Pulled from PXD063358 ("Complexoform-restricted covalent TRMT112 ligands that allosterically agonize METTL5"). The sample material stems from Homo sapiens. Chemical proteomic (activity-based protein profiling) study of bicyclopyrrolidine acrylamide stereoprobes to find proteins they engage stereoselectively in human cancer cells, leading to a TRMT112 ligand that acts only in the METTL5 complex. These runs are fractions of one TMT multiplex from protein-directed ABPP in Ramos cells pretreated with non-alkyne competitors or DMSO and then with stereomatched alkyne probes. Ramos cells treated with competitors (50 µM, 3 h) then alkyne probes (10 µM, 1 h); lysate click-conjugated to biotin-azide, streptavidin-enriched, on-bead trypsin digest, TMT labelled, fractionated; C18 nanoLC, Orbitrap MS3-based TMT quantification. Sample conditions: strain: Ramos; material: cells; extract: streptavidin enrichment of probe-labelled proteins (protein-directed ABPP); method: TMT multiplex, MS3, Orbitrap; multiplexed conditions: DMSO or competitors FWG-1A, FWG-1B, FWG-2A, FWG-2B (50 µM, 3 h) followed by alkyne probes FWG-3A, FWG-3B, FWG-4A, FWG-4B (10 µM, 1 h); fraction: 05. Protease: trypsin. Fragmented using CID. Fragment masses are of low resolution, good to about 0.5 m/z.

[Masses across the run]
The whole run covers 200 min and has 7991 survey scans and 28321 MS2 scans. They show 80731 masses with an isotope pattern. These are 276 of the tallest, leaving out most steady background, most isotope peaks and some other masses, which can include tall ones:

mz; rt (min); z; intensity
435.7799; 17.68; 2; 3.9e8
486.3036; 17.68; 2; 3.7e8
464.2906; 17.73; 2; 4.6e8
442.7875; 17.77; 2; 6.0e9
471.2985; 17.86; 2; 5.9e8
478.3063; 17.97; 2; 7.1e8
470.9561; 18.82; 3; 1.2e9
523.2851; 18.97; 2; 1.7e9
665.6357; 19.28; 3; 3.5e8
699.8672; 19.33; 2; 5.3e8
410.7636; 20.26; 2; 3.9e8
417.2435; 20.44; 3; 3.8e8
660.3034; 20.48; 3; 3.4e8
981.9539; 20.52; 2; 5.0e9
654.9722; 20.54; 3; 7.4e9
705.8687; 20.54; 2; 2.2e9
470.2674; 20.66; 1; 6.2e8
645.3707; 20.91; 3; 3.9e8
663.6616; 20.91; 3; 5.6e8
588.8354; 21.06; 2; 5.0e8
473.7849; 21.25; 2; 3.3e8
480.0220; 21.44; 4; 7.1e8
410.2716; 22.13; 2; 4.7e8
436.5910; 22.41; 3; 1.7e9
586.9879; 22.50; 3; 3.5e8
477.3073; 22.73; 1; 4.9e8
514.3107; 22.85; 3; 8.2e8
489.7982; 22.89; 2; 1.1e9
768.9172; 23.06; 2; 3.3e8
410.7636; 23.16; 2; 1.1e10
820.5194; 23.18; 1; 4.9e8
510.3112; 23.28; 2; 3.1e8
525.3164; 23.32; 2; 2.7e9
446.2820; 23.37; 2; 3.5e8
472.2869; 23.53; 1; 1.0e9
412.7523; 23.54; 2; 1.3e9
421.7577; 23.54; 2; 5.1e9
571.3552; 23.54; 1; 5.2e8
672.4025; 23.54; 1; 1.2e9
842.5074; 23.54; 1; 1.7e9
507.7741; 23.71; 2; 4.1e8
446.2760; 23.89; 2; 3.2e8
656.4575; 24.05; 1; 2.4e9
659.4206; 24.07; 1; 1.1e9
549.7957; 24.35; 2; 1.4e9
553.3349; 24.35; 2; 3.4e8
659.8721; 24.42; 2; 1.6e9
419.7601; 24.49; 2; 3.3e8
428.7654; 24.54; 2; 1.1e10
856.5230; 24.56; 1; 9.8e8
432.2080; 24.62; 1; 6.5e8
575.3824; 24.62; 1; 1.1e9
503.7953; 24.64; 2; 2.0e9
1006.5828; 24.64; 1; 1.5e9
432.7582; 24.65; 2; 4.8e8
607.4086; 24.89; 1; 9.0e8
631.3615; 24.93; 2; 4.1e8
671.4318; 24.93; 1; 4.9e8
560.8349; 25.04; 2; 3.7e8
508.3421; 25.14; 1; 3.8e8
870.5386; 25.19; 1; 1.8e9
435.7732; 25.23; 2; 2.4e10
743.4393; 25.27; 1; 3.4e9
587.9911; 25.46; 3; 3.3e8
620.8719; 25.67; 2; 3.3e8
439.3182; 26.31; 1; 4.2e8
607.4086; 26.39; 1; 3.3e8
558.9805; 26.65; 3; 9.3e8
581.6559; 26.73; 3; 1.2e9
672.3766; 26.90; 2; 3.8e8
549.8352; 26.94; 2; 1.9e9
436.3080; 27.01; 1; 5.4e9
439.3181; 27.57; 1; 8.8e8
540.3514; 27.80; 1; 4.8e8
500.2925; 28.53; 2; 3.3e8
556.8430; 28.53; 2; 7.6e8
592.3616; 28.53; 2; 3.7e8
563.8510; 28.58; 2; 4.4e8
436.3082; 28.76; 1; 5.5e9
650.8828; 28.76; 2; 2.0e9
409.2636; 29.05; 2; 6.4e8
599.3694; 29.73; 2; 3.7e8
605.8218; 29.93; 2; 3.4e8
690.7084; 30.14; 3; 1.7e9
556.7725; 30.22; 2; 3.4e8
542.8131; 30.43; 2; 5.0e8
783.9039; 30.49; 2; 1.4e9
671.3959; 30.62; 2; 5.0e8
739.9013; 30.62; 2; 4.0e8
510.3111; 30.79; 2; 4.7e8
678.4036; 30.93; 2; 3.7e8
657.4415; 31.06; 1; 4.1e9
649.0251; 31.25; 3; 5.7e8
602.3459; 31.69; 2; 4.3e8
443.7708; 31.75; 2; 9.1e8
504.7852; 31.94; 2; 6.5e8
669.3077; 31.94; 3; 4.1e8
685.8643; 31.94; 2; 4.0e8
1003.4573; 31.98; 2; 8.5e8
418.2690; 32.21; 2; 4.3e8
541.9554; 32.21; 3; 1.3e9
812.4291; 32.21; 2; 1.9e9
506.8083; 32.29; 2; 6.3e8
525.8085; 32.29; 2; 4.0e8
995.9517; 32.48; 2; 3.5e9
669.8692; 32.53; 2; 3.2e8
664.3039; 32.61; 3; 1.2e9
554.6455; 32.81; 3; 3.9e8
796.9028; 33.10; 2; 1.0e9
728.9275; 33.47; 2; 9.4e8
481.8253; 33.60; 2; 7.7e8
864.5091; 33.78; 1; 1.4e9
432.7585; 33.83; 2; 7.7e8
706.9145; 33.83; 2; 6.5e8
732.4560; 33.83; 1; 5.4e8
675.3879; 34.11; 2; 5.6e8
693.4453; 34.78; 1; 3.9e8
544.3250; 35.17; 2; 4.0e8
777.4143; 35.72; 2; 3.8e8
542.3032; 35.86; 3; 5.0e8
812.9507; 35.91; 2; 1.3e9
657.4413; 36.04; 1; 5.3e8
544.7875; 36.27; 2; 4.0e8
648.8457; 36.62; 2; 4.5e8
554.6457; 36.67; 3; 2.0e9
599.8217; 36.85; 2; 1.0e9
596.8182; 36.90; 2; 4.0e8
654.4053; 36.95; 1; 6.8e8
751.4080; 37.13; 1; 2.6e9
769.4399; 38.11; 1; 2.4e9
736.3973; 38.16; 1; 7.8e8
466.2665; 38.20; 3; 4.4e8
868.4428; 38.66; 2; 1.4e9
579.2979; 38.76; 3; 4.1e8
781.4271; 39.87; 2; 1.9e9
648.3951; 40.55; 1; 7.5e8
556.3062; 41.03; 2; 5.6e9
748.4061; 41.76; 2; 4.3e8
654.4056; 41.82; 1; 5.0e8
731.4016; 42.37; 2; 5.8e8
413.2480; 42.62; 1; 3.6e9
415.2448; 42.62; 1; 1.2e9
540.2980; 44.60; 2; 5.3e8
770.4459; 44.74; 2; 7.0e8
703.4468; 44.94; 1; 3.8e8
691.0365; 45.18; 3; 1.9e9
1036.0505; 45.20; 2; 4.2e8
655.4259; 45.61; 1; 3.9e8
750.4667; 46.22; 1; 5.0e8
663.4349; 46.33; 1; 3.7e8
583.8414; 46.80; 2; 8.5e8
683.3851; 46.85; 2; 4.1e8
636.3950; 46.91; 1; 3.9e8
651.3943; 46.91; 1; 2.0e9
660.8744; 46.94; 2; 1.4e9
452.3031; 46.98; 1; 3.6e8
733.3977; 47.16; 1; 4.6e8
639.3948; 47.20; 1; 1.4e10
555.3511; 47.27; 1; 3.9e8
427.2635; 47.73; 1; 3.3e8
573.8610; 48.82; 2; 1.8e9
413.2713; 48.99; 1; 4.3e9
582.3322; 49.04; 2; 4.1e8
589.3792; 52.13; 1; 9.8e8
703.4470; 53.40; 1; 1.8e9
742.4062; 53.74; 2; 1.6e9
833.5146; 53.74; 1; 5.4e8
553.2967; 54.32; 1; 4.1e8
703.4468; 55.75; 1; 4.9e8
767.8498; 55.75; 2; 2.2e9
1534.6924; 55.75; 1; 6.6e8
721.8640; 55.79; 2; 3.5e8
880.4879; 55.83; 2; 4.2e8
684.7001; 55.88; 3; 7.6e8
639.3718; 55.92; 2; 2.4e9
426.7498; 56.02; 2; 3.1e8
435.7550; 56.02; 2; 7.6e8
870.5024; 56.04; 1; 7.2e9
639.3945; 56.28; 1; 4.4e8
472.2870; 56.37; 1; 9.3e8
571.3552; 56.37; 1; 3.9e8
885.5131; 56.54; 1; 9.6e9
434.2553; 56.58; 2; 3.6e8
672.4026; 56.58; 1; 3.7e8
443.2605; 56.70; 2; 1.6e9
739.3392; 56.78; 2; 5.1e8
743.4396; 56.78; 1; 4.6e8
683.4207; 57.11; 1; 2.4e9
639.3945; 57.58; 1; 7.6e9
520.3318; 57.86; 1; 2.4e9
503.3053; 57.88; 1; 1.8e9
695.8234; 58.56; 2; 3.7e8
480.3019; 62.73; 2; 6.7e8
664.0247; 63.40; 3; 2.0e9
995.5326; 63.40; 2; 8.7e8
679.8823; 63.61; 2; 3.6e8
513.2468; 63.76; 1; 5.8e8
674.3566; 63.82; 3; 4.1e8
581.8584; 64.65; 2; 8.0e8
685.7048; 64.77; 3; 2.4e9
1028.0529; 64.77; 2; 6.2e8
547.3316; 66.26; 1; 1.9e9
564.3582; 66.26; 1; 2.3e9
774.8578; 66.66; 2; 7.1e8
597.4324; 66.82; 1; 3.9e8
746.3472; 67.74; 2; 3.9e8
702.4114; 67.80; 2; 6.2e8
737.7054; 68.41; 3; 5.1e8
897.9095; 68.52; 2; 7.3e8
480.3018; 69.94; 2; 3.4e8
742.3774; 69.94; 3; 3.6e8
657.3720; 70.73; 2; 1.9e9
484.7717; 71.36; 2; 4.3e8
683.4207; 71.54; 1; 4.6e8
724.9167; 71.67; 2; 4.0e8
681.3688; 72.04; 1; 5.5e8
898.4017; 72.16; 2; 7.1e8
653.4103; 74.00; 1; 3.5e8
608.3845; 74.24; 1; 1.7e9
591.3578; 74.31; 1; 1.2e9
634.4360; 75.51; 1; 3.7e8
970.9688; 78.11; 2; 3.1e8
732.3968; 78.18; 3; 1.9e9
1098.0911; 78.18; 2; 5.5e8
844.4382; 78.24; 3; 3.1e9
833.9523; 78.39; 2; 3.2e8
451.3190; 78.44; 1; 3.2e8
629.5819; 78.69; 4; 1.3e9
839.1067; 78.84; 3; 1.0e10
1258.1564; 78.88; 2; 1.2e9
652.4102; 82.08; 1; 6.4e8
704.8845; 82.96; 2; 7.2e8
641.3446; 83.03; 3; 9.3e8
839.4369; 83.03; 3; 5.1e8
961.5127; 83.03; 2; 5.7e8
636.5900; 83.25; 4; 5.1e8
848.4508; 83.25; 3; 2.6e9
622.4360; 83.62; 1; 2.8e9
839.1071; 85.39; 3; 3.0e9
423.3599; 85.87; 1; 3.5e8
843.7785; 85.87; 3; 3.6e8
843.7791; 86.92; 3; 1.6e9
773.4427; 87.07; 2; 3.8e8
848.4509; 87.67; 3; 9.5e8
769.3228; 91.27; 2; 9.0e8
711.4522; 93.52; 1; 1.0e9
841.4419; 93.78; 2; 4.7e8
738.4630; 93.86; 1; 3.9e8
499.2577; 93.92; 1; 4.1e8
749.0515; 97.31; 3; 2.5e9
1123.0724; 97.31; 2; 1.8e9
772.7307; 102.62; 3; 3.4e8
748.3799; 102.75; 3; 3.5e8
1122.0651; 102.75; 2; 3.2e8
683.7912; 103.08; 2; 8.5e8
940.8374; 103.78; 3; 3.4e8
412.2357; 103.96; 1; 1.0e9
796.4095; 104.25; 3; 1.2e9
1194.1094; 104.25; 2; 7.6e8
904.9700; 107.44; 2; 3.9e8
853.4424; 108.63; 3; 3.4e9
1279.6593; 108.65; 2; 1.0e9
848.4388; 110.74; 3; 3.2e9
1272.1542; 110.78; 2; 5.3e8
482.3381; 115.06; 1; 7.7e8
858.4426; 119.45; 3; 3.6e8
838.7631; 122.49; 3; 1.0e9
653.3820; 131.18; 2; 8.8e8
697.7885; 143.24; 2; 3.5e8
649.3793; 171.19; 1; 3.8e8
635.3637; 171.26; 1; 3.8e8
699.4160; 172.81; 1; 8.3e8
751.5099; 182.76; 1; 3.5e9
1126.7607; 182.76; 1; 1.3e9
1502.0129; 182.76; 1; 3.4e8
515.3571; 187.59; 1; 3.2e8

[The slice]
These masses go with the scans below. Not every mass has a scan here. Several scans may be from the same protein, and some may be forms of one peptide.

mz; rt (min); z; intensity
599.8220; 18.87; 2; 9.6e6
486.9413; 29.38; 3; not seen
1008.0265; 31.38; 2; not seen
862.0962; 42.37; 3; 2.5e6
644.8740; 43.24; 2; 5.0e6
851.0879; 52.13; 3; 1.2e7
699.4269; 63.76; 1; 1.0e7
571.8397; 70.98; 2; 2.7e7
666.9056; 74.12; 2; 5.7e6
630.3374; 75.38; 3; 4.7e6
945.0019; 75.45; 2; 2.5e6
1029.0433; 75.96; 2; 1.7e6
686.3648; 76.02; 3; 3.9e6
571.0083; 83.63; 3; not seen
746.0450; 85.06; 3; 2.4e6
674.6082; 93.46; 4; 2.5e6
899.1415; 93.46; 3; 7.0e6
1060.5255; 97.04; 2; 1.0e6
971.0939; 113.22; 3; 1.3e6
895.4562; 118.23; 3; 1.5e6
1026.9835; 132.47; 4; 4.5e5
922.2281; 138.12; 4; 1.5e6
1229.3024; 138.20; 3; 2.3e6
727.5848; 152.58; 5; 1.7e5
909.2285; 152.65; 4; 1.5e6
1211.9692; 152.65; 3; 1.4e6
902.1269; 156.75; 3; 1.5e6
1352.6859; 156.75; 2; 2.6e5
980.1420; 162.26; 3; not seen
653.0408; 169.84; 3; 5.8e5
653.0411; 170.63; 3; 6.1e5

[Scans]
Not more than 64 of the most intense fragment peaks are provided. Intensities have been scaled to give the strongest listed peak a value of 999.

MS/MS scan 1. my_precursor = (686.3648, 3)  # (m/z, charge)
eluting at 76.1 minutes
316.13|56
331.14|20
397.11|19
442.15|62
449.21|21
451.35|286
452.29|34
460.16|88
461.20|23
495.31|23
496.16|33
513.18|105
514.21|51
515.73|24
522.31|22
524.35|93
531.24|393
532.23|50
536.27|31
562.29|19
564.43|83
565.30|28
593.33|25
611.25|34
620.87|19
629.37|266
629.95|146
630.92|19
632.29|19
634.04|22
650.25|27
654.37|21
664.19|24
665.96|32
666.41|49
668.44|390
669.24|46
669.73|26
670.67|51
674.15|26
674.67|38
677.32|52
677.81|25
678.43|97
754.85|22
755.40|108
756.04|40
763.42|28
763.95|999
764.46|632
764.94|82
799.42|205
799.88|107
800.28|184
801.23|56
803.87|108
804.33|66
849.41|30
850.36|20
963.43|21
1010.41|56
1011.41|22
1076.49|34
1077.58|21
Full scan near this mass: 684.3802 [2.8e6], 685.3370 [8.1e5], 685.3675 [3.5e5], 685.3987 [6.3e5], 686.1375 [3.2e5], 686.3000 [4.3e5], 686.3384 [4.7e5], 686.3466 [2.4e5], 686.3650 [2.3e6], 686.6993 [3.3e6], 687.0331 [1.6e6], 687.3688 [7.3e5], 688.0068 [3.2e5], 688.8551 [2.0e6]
What each peak is:
331.14 → b3
442.15 → b4-H2O
449.21 → b9^2
451.35 → y1
452.29 → y1 isotope
460.16 → b4
461.20 → b4 isotope
513.18 → b5-H2O
524.35 → y6^2
531.24 → b5
532.23 → b5 isotope
564.43 → y2
565.30 → y2 isotope
611.25 → b6-NH3
629.37 → y8^2
678.43 → y3
755.40 → y11-NH3^2 or y11-H2O^2
763.95 → y11^2
799.42 → y12^2
803.87 → b15^2
1010.41 → b10
1011.41 → b10 isotope
Top candidate: SQDEAPGDPIQQLNLK(tmtpro) [near certain]

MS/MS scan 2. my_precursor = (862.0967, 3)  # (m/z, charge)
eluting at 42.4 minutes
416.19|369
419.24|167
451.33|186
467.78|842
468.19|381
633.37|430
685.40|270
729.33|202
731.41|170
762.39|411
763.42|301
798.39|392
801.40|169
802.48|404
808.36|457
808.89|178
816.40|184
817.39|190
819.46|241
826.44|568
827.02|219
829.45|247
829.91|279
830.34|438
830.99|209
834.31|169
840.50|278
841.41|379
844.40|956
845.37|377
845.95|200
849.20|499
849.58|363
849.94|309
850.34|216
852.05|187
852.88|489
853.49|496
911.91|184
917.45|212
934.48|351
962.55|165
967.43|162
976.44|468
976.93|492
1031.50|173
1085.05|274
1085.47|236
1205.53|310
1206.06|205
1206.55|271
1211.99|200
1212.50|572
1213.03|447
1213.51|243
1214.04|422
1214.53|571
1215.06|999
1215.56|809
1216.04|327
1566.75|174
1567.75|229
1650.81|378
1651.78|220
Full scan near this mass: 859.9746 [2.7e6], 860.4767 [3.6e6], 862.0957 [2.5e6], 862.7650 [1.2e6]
What each peak is:
416.19 → y4
419.24 → b1
467.78 → y9^2
633.37 → b3
729.33 → y7-NH3
762.39 → b4
816.40 → y8-NH3
911.91 → y18^2
917.45 → y9-NH3
934.48 → y9
962.55 → b6
967.43 → y19-H2O^2
976.93 → y19^2
1031.50 → b7-H2O or y10-H2O
1085.05 → b18^2
1205.53 → b21^2
1650.81 → b13
1651.78 → b13 isotope
Top candidate: (tmtpro)-NVDELSSLQSSADTSSSRPGSR [very likely]

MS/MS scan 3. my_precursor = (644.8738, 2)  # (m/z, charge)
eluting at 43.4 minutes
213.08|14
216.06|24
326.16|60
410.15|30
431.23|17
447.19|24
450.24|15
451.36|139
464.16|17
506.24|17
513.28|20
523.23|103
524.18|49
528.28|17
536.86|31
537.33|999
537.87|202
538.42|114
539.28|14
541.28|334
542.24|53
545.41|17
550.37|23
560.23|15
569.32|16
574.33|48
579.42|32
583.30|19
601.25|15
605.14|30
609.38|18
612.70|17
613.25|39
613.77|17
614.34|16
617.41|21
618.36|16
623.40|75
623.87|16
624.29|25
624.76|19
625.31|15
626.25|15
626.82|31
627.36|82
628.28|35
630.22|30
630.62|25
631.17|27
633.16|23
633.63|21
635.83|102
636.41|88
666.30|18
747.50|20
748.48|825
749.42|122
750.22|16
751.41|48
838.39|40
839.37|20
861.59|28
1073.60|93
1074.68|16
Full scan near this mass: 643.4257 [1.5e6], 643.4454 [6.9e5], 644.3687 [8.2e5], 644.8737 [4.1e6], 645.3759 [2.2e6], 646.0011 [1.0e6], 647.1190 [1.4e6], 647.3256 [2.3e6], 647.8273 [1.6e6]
What each peak is:
216.06 → b2
410.15 → b4-H2O
451.36 → y1
523.23 → b5-H2O
537.33 → y7^2
541.28 → b5
542.24 → b5 isotope
635.83 → precursor-H2O^2
748.48 → y4
749.42 → y4 isotope
751.41 → b7
838.39 → b8
839.37 → b8 isotope
861.59 → y5
1073.60 → y7
1074.68 → y7 isotope
Top candidate: SQPDLPISK(tmtpro) [near certain]

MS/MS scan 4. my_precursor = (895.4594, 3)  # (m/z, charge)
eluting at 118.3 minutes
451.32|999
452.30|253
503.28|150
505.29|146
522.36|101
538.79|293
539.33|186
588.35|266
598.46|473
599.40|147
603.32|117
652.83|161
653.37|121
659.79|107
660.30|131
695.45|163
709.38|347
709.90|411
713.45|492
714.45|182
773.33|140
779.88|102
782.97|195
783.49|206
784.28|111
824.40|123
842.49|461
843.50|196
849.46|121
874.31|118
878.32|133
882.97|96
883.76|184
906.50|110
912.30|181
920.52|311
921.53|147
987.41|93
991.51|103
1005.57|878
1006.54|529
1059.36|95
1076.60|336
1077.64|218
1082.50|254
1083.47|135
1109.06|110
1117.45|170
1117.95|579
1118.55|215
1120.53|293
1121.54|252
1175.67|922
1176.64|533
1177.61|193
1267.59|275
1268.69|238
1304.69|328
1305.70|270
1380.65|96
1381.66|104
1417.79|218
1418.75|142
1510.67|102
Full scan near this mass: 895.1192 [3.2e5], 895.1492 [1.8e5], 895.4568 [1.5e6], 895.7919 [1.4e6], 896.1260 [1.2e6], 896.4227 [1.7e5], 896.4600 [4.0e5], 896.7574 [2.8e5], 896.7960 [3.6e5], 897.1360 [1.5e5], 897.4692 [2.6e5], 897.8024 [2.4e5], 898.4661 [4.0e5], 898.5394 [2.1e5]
What each peak is:
451.32 → y1
452.30 → y1 isotope
503.28 → y5^2 or b7^2
505.29 → b2
588.35 → b9^2
598.46 → y2
599.40 → y2 isotope
652.83 → b10^2
695.45 → y3-H2O
709.38 → b11^2
713.45 → y3
714.45 → y3 isotope
782.97 → b12^2
842.49 → y4
843.50 → y4 isotope
849.46 → b5
906.50 → b6
1005.57 → y5 or b7
1076.60 → b8
1077.64 → b8 isotope
1117.95 → b17^2
1120.53 → y6
1121.54 → y6 isotope
1175.67 → b9
1176.64 → b9 isotope
1267.59 → y7
1268.69 → y7 isotope
1304.69 → b10
1305.70 → b10 isotope
1380.65 → y8
1381.66 → y8 isotope
1417.79 → b11
1418.75 → b11 isotope
Top candidate: (tmtpro)-SLSQEGVAVEIM(ox)DYEDFK(tmtpro) [near certain]

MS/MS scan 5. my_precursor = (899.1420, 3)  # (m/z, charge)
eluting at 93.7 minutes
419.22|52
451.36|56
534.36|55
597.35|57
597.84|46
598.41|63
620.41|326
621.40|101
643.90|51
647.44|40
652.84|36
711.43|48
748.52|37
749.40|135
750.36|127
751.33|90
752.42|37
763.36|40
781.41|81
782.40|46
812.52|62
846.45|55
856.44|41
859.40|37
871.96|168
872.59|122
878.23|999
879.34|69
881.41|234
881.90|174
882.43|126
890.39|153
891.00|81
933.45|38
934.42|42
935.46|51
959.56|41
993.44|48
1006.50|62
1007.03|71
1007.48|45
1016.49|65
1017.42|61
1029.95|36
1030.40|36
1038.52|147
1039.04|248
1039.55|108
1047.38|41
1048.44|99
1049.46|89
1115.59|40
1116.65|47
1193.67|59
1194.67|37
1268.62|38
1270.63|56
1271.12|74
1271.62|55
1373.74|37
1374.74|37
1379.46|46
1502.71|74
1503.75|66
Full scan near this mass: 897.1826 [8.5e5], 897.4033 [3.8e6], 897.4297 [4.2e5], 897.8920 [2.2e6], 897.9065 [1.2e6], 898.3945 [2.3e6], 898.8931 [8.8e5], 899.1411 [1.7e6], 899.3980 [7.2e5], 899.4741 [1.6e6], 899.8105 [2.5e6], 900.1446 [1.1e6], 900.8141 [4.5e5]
What each peak is:
451.36 → y1
597.35 → y7^2
598.41 → y2
620.41 → b3
621.40 → b3 isotope
711.43 → y3
812.52 → y4
846.45 → b5
959.56 → b6
1016.49 → b7
1038.52 → y15^2
1115.59 → b8
1193.67 → y7
1194.67 → y7 isotope
1373.74 → b10
1374.74 → b10 isotope
1502.71 → b11
1503.75 → b11 isotope
Top candidate: (tmtpro)-LSDPELGVEEEPFHTIM(ox)K(tmtpro) [near certain]

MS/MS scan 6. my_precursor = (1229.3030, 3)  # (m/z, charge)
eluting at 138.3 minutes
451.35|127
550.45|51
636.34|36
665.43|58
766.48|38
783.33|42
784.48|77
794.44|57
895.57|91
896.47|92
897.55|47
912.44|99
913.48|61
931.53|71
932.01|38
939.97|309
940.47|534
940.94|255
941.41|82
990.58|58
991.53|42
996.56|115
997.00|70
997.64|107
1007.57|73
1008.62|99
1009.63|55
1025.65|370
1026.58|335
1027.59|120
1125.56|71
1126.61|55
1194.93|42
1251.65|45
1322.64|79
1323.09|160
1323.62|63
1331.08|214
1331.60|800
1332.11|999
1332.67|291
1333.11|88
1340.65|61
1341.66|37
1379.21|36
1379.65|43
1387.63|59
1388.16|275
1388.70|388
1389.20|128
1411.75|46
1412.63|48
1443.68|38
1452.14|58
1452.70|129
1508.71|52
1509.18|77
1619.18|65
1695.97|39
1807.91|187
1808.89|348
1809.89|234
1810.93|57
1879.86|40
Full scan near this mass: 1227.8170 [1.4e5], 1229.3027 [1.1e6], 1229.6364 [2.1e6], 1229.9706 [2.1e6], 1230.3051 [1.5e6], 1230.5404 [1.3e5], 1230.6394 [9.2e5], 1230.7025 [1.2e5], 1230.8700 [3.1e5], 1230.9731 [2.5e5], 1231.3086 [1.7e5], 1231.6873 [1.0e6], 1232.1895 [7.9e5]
What each peak is:
451.35 → y1
550.45 → y2
665.43 → y3
766.48 → b7-H2O
784.48 → b7
794.44 → y4
895.57 → y5
912.44 → b8
913.48 → b8 isotope
940.47 → y14^2
996.56 → y6
997.00 → y15^2
1007.57 → b9-H2O
1008.62 → b9-NH3 or b18-H2O^2
1025.65 → b9
1331.60 → y21^2
1340.65 → y9
1341.66 → y9 isotope
1388.16 → y22^2
1411.75 → y10
1412.63 → y10 isotope
1807.91 → b16
Top candidate: STLQQLLQLPQGEEEIPEQIANTETTEDVK(tmtpro) [very likely]

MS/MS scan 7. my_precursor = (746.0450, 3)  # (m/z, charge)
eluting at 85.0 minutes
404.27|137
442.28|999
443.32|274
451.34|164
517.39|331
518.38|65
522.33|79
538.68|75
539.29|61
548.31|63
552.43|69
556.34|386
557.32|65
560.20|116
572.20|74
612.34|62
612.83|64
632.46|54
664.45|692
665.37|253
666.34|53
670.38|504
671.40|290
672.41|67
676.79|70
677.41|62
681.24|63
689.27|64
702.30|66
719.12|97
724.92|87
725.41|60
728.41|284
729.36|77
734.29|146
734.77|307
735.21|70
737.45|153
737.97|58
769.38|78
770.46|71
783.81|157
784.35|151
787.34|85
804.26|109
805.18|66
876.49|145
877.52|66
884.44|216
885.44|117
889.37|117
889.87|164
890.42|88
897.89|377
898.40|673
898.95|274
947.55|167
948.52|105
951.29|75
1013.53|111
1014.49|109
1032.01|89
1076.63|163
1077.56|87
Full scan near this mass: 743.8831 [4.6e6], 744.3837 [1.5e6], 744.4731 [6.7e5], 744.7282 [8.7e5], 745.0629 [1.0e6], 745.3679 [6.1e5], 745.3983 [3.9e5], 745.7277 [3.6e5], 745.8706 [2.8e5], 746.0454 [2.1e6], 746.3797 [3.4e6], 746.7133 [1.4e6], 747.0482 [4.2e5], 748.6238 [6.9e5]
What each peak is:
404.27 → b1
442.28 → y4
443.32 → y4 isotope
517.39 → b2
518.38 → b2 isotope
539.29 → y5-NH3
556.34 → y5
557.32 → y5 isotope
612.34 → b8^2
664.45 → b3
665.37 → b3 isotope
670.38 → y6
671.40 → y6 isotope
725.41 → b10-H2O^2
734.77 → b10^2
769.38 → y7
783.81 → b11^2
787.34 → y14^2
876.49 → b5
877.52 → b5 isotope
884.44 → y8
885.44 → y8 isotope
898.40 → b13^2
947.55 → b6
948.52 → b6 isotope
1013.53 → y9
1032.01 → b16^2
1076.63 → b7
1077.56 → b7 isotope
Top candidate: (tmtpro)-VIFPDAEM(ox)EDVNNPGLR [near certain]

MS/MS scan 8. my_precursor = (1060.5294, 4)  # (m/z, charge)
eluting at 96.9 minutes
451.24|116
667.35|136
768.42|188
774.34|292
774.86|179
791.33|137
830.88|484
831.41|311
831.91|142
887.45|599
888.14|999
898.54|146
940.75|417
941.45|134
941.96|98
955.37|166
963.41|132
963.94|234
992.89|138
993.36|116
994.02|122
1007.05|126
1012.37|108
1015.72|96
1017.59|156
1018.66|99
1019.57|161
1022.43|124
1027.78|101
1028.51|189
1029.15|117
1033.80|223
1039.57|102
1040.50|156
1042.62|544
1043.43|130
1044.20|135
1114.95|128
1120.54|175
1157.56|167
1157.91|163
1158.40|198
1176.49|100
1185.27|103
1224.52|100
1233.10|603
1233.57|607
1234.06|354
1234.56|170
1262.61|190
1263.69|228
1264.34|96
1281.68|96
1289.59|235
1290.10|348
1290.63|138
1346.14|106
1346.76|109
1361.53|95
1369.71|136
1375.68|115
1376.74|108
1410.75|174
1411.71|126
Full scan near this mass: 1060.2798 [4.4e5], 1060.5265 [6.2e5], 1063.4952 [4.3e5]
What each peak is:
451.24 → y1
667.35 → y3
768.42 → y4
791.33 → b4
830.88 → b11^2
887.45 → b12^2 or b5-H2O
1044.20 → b15^2
1120.54 → y18^2
1233.57 → y20^2
1262.61 → y8
1290.10 → y21^2
1346.14 → y22^2
1375.68 → y9
1376.74 → y9 isotope
1410.75 → b9
1411.71 → b9 isotope
Top candidate: (tmtpro)-IEEDNLTYQHLLPESPEPSASHALSDYETSEK(tmtpro) with an M+1 precursor [very likely]

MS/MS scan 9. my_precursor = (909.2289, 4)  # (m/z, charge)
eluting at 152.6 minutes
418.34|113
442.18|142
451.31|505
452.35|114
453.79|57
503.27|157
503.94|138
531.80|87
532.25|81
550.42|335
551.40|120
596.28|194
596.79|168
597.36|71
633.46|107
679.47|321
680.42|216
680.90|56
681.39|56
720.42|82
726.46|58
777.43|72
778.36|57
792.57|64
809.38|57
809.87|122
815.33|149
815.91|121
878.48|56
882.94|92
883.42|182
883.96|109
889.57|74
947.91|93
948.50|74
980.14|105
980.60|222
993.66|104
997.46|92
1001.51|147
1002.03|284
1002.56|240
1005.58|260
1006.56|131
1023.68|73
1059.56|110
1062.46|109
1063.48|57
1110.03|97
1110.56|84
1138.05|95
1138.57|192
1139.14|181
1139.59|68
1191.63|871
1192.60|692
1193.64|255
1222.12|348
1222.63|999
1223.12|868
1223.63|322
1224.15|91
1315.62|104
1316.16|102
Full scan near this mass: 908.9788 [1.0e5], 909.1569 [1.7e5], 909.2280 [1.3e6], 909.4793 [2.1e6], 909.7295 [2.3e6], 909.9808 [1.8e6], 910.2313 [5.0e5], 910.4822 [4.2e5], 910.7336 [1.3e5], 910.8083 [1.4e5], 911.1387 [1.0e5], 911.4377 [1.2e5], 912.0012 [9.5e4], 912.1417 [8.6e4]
What each peak is:
418.34 → b1
451.31 → y1
452.35 → y1 isotope
550.42 → y2
551.40 → y2 isotope
633.46 → b3
679.47 → y3
720.42 → b4
777.43 → b5
792.57 → y4
878.48 → a6
993.66 → y6
1001.51 → y16^2
1005.58 → b7
1006.56 → b7 isotope
1059.56 → y17^2
1062.46 → b8
1063.48 → b8 isotope
1138.05 → y19^2
1191.63 → b9
1192.60 → b9 isotope
1222.63 → y21^2
Top candidate: (tmtpro)-LSQSGEVGEPAGTDPGLDDLDVALSNLEVK(tmtpro) [near certain]

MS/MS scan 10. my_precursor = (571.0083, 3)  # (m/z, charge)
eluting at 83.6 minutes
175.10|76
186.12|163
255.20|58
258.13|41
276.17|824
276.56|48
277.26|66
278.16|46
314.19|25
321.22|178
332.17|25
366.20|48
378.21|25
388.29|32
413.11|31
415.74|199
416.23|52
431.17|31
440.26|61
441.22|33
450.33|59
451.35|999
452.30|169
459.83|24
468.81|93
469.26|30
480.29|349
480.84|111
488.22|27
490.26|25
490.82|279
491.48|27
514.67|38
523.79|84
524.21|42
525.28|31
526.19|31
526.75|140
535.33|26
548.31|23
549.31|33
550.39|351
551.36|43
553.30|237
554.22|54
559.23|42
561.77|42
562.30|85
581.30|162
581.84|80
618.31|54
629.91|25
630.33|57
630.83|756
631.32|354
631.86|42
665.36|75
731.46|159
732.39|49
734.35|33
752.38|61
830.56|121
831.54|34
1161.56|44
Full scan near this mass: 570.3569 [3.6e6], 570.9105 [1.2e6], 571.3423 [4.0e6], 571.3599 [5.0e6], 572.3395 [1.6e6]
What each peak is:
276.17 → y2^2
415.74 → b5^2
451.35 → y1
452.30 → y1 isotope
480.29 → b6^2
490.82 → y6^2
523.79 → b7^2
550.39 → y2
551.36 → y2 isotope
581.30 → b8^2
618.31 → b3
630.83 → b9^2
665.36 → y3
731.46 → b4
732.39 → b4 isotope
752.38 → y4
830.56 → b5
831.54 → b5 isotope
1161.56 → b8
Top candidate: (tmtpro)-AIEIVESDVK(tmtpro) [near certain]

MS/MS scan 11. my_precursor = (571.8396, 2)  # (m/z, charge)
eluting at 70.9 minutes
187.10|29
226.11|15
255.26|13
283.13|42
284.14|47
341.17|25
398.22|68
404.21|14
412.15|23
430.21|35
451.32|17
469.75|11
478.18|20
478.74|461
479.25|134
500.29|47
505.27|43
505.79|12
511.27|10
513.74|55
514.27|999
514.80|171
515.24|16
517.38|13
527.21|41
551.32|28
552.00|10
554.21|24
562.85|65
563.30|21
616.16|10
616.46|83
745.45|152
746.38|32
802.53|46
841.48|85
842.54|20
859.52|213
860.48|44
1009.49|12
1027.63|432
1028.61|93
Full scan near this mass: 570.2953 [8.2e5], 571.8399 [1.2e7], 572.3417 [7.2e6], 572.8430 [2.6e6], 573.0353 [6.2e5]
What each peak is:
187.10 → y2
284.14 → y3
341.17 → y4
398.22 → y5
500.29 → b2-NH3
517.38 → b2
527.21 → y6
562.85 → precursor-H2O^2
616.46 → b3
745.45 → b4
746.38 → b4 isotope
802.53 → b5
841.48 → b6-H2O
859.52 → b6
860.48 → b6 isotope
1027.63 → b8
1028.61 → b8 isotope
Top candidate: (tmtpro)-VLVEGGPAP [near certain]

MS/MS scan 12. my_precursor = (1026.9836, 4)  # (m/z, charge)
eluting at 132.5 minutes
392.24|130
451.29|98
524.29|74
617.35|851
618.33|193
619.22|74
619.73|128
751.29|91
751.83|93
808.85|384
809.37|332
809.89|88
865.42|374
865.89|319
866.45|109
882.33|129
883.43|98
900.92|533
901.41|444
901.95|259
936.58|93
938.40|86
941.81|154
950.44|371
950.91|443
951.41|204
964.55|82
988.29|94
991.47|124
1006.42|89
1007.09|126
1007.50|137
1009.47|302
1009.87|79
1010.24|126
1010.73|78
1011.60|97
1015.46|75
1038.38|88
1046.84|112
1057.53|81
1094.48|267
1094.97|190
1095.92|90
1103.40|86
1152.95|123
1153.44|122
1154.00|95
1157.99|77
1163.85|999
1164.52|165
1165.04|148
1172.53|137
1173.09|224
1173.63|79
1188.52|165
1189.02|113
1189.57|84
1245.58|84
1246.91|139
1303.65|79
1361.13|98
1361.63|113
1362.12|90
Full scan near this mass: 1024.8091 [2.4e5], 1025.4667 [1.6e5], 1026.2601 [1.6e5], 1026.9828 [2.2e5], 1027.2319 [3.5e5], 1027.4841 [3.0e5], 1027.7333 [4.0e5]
What each peak is:
392.24 → b1
451.29 → y1
617.35 → b3
618.33 → b3 isotope
808.85 → y10^2
865.89 → y11^2
882.33 → b6
900.92 → y12^2
950.44 → y13^2
1007.09 → y14^2
1011.60 → b7
1046.84 → b16^2
1057.53 → y15^2
1094.48 → b17-H2O^2
1103.40 → b17^2
1152.95 → b18^2
1163.85 → y27^3 or y17-H2O^2
1172.53 → y17^2
1188.52 → b19^2
1303.65 → y19^2
1361.63 → y20^2
Top candidate: (tmtpro)-SPQPPAEEDEDDFDDTLVAIDTYNC(cam)DLHFK(tmtpro) [near certain]

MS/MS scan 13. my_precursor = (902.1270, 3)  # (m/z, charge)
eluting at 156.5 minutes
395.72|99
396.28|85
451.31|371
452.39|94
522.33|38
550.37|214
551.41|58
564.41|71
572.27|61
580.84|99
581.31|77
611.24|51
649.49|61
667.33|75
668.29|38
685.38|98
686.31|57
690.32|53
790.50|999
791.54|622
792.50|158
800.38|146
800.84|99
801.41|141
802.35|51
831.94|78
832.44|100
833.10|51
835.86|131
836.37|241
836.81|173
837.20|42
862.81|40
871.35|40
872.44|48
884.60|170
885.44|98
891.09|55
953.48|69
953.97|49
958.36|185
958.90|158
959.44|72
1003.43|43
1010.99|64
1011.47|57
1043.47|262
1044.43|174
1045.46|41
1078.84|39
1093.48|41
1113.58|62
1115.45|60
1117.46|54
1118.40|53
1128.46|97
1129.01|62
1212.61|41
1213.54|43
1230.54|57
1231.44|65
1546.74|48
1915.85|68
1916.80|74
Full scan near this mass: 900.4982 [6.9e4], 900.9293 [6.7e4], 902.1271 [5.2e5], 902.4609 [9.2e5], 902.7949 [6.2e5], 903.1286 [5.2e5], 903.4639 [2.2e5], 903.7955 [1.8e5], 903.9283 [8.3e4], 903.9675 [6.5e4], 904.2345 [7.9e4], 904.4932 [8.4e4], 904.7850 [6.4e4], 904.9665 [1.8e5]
What each peak is:
395.72 → y4^2
451.31 → y1
452.39 → y1 isotope
564.41 → y2
572.27 → b7
667.33 → b8-H2O
668.29 → b8-H2O isotope
685.38 → b8
686.31 → b8 isotope
790.50 → y4
791.54 → y4 isotope
800.84 → b15^2
836.37 → b16^2
953.48 → y13^2
958.36 → b18^2
1010.99 → y14^2
Top candidate: TAAASAVLDPEEEWEAMLPELK(tmtpro) [very likely]

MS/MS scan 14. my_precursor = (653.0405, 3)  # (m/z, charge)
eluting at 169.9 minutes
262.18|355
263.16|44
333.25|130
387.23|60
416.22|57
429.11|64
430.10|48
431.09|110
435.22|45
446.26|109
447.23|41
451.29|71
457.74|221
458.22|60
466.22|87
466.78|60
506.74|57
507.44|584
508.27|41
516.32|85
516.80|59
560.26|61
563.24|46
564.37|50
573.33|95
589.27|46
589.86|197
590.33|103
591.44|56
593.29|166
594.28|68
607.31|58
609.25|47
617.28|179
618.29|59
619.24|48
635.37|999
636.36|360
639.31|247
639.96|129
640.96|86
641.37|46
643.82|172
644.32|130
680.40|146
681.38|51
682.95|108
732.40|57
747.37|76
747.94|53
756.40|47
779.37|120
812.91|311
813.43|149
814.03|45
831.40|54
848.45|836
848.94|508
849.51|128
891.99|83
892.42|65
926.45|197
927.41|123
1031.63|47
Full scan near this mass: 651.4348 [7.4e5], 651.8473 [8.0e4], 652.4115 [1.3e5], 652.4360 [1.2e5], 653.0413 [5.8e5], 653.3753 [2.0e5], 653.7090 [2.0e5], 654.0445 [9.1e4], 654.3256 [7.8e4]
What each peak is:
262.18 → y2
333.25 → y3
446.26 → y4
447.23 → y4 isotope
507.44 → b8-H2O^2
516.32 → b8^2
589.86 → b9^2
590.33 → b3
593.29 → y5
594.28 → y5 isotope
639.31 → b10^2
680.40 → y6
681.38 → y6 isotope
682.95 → b11^2
732.40 → b5
747.37 → b12-H2O^2
756.40 → b12^2
779.37 → y7
812.91 → b13^2
848.45 → b14^2
891.99 → b15^2
926.45 → y8
927.41 → y8 isotope
1031.63 → b8
Top candidate: (tmtpro)-ATLAAVTVFVSM(ox)IASR [near certain]

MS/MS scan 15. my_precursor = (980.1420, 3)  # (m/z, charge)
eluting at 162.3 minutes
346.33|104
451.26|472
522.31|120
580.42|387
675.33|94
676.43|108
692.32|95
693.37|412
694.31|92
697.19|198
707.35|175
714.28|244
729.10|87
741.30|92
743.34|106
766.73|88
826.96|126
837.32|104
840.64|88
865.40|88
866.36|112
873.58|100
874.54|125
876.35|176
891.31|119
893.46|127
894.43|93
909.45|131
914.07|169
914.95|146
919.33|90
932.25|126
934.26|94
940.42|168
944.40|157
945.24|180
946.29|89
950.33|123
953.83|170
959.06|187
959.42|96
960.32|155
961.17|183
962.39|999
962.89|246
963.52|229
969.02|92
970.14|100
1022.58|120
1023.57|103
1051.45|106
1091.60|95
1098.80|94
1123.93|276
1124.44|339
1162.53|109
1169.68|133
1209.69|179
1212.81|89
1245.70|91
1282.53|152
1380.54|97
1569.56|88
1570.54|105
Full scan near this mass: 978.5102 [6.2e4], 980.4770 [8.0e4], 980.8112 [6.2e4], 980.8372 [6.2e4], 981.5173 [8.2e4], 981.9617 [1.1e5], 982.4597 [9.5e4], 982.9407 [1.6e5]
What each peak is:
451.26 → y1
580.42 → y2
693.37 → y3
694.31 → y3 isotope
893.46 → y5
894.43 → y5 isotope
959.06 → b14^2
1022.58 → y6
1123.93 → b17^2
1124.44 → b6
1169.68 → y7
1282.53 → b8
1569.56 → b11
1570.54 → b11 isotope
Top candidate: (tmtpro)-DEMEEWSASEASLFEEALEK(tmtpro) [very likely]

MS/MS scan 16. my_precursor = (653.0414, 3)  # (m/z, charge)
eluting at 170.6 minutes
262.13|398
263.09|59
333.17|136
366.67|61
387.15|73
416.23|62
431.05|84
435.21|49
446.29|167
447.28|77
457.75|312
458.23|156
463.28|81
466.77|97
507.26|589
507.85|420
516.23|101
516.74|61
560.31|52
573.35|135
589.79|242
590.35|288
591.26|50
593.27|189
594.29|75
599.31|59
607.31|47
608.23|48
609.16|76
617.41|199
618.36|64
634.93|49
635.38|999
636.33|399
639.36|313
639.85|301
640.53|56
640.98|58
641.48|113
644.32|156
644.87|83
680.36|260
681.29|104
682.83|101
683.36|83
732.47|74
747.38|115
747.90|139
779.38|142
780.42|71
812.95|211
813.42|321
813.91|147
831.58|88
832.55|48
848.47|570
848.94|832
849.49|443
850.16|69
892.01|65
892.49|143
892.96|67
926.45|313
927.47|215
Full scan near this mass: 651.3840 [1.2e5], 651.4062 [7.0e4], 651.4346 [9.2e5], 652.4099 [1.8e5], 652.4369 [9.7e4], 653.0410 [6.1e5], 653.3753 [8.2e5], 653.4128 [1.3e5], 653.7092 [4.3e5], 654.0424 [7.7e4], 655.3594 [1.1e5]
The same precursor as scan 14. Shared peaks include that scan's b15^2, y2, y3, y4, y5, y6, y7 and y8.
What each peak is:
262.13 → y2
333.17 → y3
446.29 → y4
507.26 → b8-H2O^2
516.23 → b8^2
589.79 → b9^2
590.35 → b3
591.26 → b3 isotope
593.27 → y5
594.29 → y5 isotope
639.36 → b10^2
680.36 → y6
681.29 → y6 isotope
682.83 → b11^2
732.47 → b5
747.38 → b12-H2O^2
779.38 → y7
780.42 → y7 isotope
813.42 → b13^2
831.58 → b6
832.55 → b6 isotope
848.94 → b14^2
892.49 → b15^2
926.45 → y8
927.47 → y8 isotope
Top candidate: (tmtpro)-ATLAAVTVFVSM(ox)IASR [near certain]

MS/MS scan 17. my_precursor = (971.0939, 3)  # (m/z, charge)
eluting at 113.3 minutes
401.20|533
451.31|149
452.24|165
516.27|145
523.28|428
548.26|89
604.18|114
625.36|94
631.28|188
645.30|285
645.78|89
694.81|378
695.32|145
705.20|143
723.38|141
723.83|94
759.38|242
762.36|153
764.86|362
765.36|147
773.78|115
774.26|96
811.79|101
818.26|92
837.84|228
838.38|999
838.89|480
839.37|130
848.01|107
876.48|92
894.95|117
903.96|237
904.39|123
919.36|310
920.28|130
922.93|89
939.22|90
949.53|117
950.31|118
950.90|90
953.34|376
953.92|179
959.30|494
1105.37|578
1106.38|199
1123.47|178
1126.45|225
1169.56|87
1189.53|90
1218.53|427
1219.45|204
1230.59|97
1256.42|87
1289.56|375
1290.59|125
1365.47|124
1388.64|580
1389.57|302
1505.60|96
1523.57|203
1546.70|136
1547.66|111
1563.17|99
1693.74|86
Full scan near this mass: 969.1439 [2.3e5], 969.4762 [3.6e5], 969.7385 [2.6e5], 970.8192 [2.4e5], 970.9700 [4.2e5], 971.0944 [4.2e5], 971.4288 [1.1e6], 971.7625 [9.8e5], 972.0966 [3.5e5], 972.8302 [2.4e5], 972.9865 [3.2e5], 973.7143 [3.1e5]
What each peak is:
401.20 → y3
452.24 → b1
516.27 → y4
523.28 → b2
631.28 → y5
694.81 → b9^2
759.38 → y6
762.36 → y13^2
764.86 → b11-H2O^2
773.78 → b11^2
811.79 → y14^2
838.38 → b12-H2O^2
894.95 → b13-H2O^2
903.96 → b13^2
919.36 → y7
920.28 → y7 isotope
950.90 → y16^2
959.30 → y8-NH3 or b14-H2O^2
1105.37 → y9
1106.38 → y9 isotope
1126.45 → b7
1189.53 → b18-H2O^2
1218.53 → y10
1219.45 → y10 isotope
1230.59 → y21^2
1289.56 → b8
1290.59 → b8 isotope
1365.47 → y11
1388.64 → b9
1389.57 → b9 isotope
1505.60 → y13-H2O
1523.57 → y13
1546.70 → b11
1547.66 → b11 isotope
1693.74 → b12
Top candidate: (tmtpro)-FAPEM(ox)DDYVGTFLEGC(cam)QDDPER [near certain]

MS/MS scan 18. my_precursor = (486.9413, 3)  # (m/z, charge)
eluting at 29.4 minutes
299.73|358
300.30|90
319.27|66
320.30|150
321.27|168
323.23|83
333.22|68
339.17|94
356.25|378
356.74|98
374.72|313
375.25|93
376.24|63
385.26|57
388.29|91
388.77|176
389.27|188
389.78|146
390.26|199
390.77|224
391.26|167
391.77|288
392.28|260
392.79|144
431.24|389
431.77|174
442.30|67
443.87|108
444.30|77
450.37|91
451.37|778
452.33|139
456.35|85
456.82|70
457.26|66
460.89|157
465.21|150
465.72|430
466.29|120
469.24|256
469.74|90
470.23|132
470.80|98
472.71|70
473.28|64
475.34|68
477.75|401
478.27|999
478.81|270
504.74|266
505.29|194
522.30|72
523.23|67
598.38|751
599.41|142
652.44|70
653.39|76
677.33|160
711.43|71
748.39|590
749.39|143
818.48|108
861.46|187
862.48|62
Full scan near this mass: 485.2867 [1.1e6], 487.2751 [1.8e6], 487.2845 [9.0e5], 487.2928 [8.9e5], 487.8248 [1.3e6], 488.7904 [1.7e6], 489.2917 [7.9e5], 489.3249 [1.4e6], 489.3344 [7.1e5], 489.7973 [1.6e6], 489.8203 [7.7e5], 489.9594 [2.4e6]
What each peak is:
299.73 → y2^2
356.25 → y3^2
374.72 → b4^2
391.77 → y4^2
431.24 → b5^2
451.37 → y1
452.33 → y1 isotope
456.35 → y5^2
504.74 → b6^2
598.38 → y2
599.41 → y2 isotope
677.33 → b3
711.43 → y3
748.39 → b4
749.39 → b4 isotope
861.46 → b5
862.48 → b5 isotope
Top candidate: (tmtpro)-DQEALM(ox)K(tmtpro) [near certain]

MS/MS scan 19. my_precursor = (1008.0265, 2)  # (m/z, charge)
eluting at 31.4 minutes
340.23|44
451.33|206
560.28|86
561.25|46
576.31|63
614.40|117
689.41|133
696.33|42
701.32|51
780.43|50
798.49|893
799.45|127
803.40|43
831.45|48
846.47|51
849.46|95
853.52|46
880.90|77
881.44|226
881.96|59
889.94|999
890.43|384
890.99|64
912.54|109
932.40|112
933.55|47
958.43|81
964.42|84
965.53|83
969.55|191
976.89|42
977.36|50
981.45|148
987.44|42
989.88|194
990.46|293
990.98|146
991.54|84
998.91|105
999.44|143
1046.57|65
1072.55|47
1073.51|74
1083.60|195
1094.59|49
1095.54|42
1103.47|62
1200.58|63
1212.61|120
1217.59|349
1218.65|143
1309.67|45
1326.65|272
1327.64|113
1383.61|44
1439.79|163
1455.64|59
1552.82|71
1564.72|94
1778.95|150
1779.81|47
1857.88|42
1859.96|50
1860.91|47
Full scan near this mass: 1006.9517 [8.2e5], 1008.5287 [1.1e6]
What each peak is:
451.33 → y1
576.31 → b5
614.40 → y2
689.41 → b6
780.43 → y4-H2O
798.49 → y4
799.45 → y4 isotope
803.40 → b7
889.94 → y13^2
912.54 → y5
932.40 → b8
933.55 → b8 isotope
958.43 → y14^2
969.55 → y6
998.91 → precursor-H2O^2
1046.57 → b9
1083.60 → y7
1103.47 → b10
1200.58 → b11-NH3
1212.61 → y8
1217.59 → b11
1218.65 → b11 isotope
1309.67 → y9-NH3
1326.65 → y9
1327.64 → y9 isotope
1383.61 → b13-H2O
1439.79 → y10
1552.82 → y11
1564.72 → b14
1778.95 → y13
1779.81 → y13 isotope
Top candidate: VHPEIINENGNPSYK(tmtpro) [near certain]

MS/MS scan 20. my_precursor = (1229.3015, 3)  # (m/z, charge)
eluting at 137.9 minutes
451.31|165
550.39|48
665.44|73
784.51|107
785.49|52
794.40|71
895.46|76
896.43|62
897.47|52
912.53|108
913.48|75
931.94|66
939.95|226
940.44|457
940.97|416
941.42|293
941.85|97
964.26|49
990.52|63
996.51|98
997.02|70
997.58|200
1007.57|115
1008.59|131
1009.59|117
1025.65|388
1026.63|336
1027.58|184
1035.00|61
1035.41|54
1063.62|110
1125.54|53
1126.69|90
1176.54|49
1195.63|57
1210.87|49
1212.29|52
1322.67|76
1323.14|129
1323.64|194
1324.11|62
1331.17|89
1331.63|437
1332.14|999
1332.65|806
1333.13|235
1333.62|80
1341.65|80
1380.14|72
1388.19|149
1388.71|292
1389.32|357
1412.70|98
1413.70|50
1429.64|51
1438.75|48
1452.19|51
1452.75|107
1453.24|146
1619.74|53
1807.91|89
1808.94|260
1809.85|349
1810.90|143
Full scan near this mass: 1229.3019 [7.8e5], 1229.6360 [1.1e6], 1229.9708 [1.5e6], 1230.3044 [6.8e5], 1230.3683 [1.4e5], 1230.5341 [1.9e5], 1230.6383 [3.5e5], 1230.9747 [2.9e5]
The same precursor as scan 6 and at about the same time. The peaks in common include scan 6's y2, y3, y4, y6, y14^2, y15^2, y21^2 and y22^2.
What each peak is:
451.31 → y1
550.39 → y2
665.44 → y3
784.51 → b7
785.49 → b7 isotope
794.40 → y4
912.53 → b8
913.48 → b8 isotope
940.44 → y14^2
996.51 → y6
997.02 → y15^2
997.58 → a9
1007.57 → b9-H2O
1008.59 → b9-NH3 or b18-H2O^2
1025.65 → b9
1323.64 → y9-NH3
1331.63 → y21^2
1388.19 → y22^2
1452.19 → y23^2
1619.74 → y26-H2O^2
1807.91 → b16
Top candidate: STLQQLLQLPQGEEEIPEQIANTETTEDVK(tmtpro) [very likely]

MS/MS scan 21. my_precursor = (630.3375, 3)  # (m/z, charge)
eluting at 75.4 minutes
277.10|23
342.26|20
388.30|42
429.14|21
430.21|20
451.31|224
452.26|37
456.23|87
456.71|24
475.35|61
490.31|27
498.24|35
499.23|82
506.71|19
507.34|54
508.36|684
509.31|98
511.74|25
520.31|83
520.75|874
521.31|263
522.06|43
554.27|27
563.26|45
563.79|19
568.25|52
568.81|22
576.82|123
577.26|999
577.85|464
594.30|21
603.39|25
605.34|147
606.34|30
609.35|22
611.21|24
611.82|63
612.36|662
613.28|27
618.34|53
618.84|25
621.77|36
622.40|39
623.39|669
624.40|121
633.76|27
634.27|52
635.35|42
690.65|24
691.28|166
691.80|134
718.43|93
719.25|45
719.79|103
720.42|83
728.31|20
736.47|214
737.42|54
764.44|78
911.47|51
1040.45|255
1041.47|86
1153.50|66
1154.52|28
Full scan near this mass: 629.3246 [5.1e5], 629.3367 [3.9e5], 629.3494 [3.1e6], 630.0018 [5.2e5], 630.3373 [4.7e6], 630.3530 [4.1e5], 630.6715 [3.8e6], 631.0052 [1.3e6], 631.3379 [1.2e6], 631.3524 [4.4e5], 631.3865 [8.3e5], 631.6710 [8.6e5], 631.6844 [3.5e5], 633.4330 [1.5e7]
What each peak is:
451.31 → y1
452.26 → y1 isotope
456.23 → b5^2
475.35 → b2
508.36 → y2
509.31 → y2 isotope
511.74 → b6-H2O^2
520.75 → b6^2
563.26 → y7^2
568.25 → b7-H2O^2
577.26 → b7^2
605.34 → y3-H2O
623.39 → y3
624.40 → y3 isotope
691.28 → b9^2
718.43 → y4-H2O
719.25 → y4-H2O isotope
719.79 → b10^2
736.47 → y4
737.42 → y4 isotope
911.47 → b5
1040.45 → b6
1041.47 → b6 isotope
1153.50 → b7
1154.52 → b7 isotope
Top candidate: (tmtpro)-GIC(cam)EM(ox)ELLDGK(tmtpro) [near certain]

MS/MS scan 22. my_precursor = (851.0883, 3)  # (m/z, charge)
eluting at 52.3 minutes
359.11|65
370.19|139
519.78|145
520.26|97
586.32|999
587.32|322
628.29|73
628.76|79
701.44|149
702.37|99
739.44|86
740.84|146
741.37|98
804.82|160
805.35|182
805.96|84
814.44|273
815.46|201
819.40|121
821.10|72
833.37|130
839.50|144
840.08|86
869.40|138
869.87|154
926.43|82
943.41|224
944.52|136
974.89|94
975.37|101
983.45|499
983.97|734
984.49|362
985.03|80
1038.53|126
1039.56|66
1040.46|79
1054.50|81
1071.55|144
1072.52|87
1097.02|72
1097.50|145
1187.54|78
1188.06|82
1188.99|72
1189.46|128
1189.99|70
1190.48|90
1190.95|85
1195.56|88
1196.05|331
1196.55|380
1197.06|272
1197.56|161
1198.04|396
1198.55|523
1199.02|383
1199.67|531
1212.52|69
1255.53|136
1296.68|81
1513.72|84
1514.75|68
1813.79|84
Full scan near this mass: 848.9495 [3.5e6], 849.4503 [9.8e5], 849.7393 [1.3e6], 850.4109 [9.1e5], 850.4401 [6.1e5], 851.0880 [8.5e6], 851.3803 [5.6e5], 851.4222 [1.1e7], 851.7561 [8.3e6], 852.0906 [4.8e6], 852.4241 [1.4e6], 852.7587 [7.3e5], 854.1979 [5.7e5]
What each peak is:
359.11 → y3
370.19 → b3^2
519.78 → b6^2
586.32 → y5
587.32 → y5 isotope
628.76 → b8^2
701.44 → y6
739.44 → b3
740.84 → b10^2
805.35 → b11^2
814.44 → y7
869.87 → b12^2
926.43 → y8-NH3 or b13^2
943.41 → y8
944.52 → y8 isotope
983.45 → b14^2
1038.53 → b6
1039.56 → b6 isotope
1040.46 → b15^2
1054.50 → y9-NH3
1071.55 → y9
1072.52 → y9 isotope
1097.50 → b16^2
1189.46 → b18^2
1198.55 → b7
1199.67 → y10
1255.53 → b8
1296.68 → y11
1513.72 → y13
1514.75 → y13 isotope
Top candidate: (tmtpro)-YRDVAEC(cam)GPQQELDLNSPR [near certain]

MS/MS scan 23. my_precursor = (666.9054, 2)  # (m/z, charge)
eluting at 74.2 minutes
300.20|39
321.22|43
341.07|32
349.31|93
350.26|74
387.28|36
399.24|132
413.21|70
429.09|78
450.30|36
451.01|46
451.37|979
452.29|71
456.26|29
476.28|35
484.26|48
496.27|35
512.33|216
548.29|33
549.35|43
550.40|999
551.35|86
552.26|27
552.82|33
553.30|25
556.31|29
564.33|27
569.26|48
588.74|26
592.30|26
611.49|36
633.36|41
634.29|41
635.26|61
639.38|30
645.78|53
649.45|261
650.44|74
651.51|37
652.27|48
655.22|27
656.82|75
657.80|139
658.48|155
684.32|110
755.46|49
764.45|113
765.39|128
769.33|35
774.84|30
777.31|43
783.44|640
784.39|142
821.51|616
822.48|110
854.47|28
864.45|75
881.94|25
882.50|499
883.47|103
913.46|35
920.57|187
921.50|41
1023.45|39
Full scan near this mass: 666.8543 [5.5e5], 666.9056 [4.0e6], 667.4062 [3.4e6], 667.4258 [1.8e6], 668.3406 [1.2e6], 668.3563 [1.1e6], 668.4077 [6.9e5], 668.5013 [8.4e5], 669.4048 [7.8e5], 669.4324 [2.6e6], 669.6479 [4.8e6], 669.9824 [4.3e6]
What each peak is:
413.21 → b4
451.37 → y1
452.29 → y1 isotope
512.33 → b5
550.40 → y2
569.26 → b6
649.45 → y3
650.44 → y3 isotope
657.80 → precursor-H2O^2
684.32 → b7
755.46 → a8
764.45 → y4
765.39 → b8-H2O
783.44 → b8
784.39 → b8 isotope
821.51 → y5
822.48 → y5 isotope
854.47 → a9
864.45 → b9-H2O
882.50 → b9
883.47 → b9 isotope
920.57 → y6
921.50 → y6 isotope
Top candidate: IDLAVGDVVK(tmtpro) [near certain]

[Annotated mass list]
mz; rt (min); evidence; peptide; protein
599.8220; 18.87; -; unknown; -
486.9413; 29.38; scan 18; (tmtpro)-DQEALM(ox)K(tmtpro); MYBBP1A
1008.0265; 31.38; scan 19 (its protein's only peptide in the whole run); VHPEIINENGNPSYK(tmtpro); TXNDC12 (rests on one peptide)
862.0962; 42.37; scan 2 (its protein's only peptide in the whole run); (tmtpro)-NVDELSSLQSSADTSSSRPGSR; ZNF592 (rests on one peptide)
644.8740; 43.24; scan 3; SQPDLPISK(tmtpro); LSP1
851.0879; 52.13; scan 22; (tmtpro)-YRDVAEC(cam)GPQQELDLNSPR; MCMBP
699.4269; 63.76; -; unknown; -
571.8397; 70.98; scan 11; (tmtpro)-VLVEGGPAP; LSP1
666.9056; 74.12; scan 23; IDLAVGDVVK(tmtpro); FERMT3
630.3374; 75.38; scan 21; (tmtpro)-GIC(cam)EM(ox)ELLDGK(tmtpro); NCAPD2
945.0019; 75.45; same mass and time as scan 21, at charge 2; (tmtpro)-GIC(cam)EM(ox)ELLDGK(tmtpro); NCAPD2
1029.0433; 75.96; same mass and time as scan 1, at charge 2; SQDEAPGDPIQQLNLK(tmtpro); FERMT3
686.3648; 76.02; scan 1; SQDEAPGDPIQQLNLK(tmtpro); FERMT3
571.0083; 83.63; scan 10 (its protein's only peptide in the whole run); (tmtpro)-AIEIVESDVK(tmtpro); CDC6 (rests on one peptide)
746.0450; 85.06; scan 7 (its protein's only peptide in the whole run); (tmtpro)-VIFPDAEM(ox)EDVNNPGLR; CDK5RAP1 (rests on one peptide)
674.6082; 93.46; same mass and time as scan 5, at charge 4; (tmtpro)-LSDPELGVEEEPFHTIM(ox)K(tmtpro); NCAPD2
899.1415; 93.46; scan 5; (tmtpro)-LSDPELGVEEEPFHTIM(ox)K(tmtpro); NCAPD2
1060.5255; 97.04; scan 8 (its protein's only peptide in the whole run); (tmtpro)-IEEDNLTYQHLLPESPEPSASHALSDYETSEK(tmtpro) with an M+1 precursor; CDK5RAP2 (rests on one peptide)
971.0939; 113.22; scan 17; (tmtpro)-FAPEM(ox)DDYVGTFLEGC(cam)QDDPER; MYBBP1A
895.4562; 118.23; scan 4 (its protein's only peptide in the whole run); (tmtpro)-SLSQEGVAVEIM(ox)DYEDFK(tmtpro); APOBEC3C (rests on one peptide)
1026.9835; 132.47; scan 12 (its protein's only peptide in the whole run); (tmtpro)-SPQPPAEEDEDDFDDTLVAIDTYNC(cam)DLHFK(tmtpro); HNRNPUL1 (rests on one peptide)
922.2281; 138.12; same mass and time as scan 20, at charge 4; STLQQLLQLPQGEEEIPEQIANTETTEDVK(tmtpro); NCAPD2
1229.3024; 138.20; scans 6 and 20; STLQQLLQLPQGEEEIPEQIANTETTEDVK(tmtpro); NCAPD2
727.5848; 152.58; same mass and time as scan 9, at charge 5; (tmtpro)-LSQSGEVGEPAGTDPGLDDLDVALSNLEVK(tmtpro); FERMT3
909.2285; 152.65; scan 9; (tmtpro)-LSQSGEVGEPAGTDPGLDDLDVALSNLEVK(tmtpro); FERMT3
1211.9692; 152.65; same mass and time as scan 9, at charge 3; (tmtpro)-LSQSGEVGEPAGTDPGLDDLDVALSNLEVK(tmtpro); FERMT3
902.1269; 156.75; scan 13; TAAASAVLDPEEEWEAMLPELK(tmtpro); NCAPD2
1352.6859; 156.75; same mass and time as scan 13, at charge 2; TAAASAVLDPEEEWEAMLPELK(tmtpro); NCAPD2
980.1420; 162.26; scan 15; (tmtpro)-DEMEEWSASEASLFEEALEK(tmtpro); MTA3
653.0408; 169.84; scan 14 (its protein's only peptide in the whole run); (tmtpro)-ATLAAVTVFVSM(ox)IASR; TMPPE (rests on one peptide)
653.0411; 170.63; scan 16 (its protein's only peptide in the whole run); (tmtpro)-ATLAAVTVFVSM(ox)IASR; TMPPE (rests on one peptide)

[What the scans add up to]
- Scans 1, 9 and 23: 3 peptides of Fermitin family homolog 3 (FERMT3, Q86UX7). These scans cover residues 304-333, 390-405 and 581-590 of its 667 residues.
- Scans 3 and 11: 2 peptides of Lymphocyte-specific protein 1 (LSP1, P33241). These scans cover residues 218-226 and 331-339 of its 339 residues.
- Scans 5, 6, 13, 20 and 21: 4 peptides of Condensin complex subunit 1 (NCAPD2, Q15021). These scans cover residues 466-517, 998-1008 and 1174-1191 of its 1401 residues.
- Scans 17 and 18: 2 peptides of Myb-binding protein 1A (MYBBP1A, Q9BQG0). These scans cover residues 152-158 and 348-369 of its 1328 residues.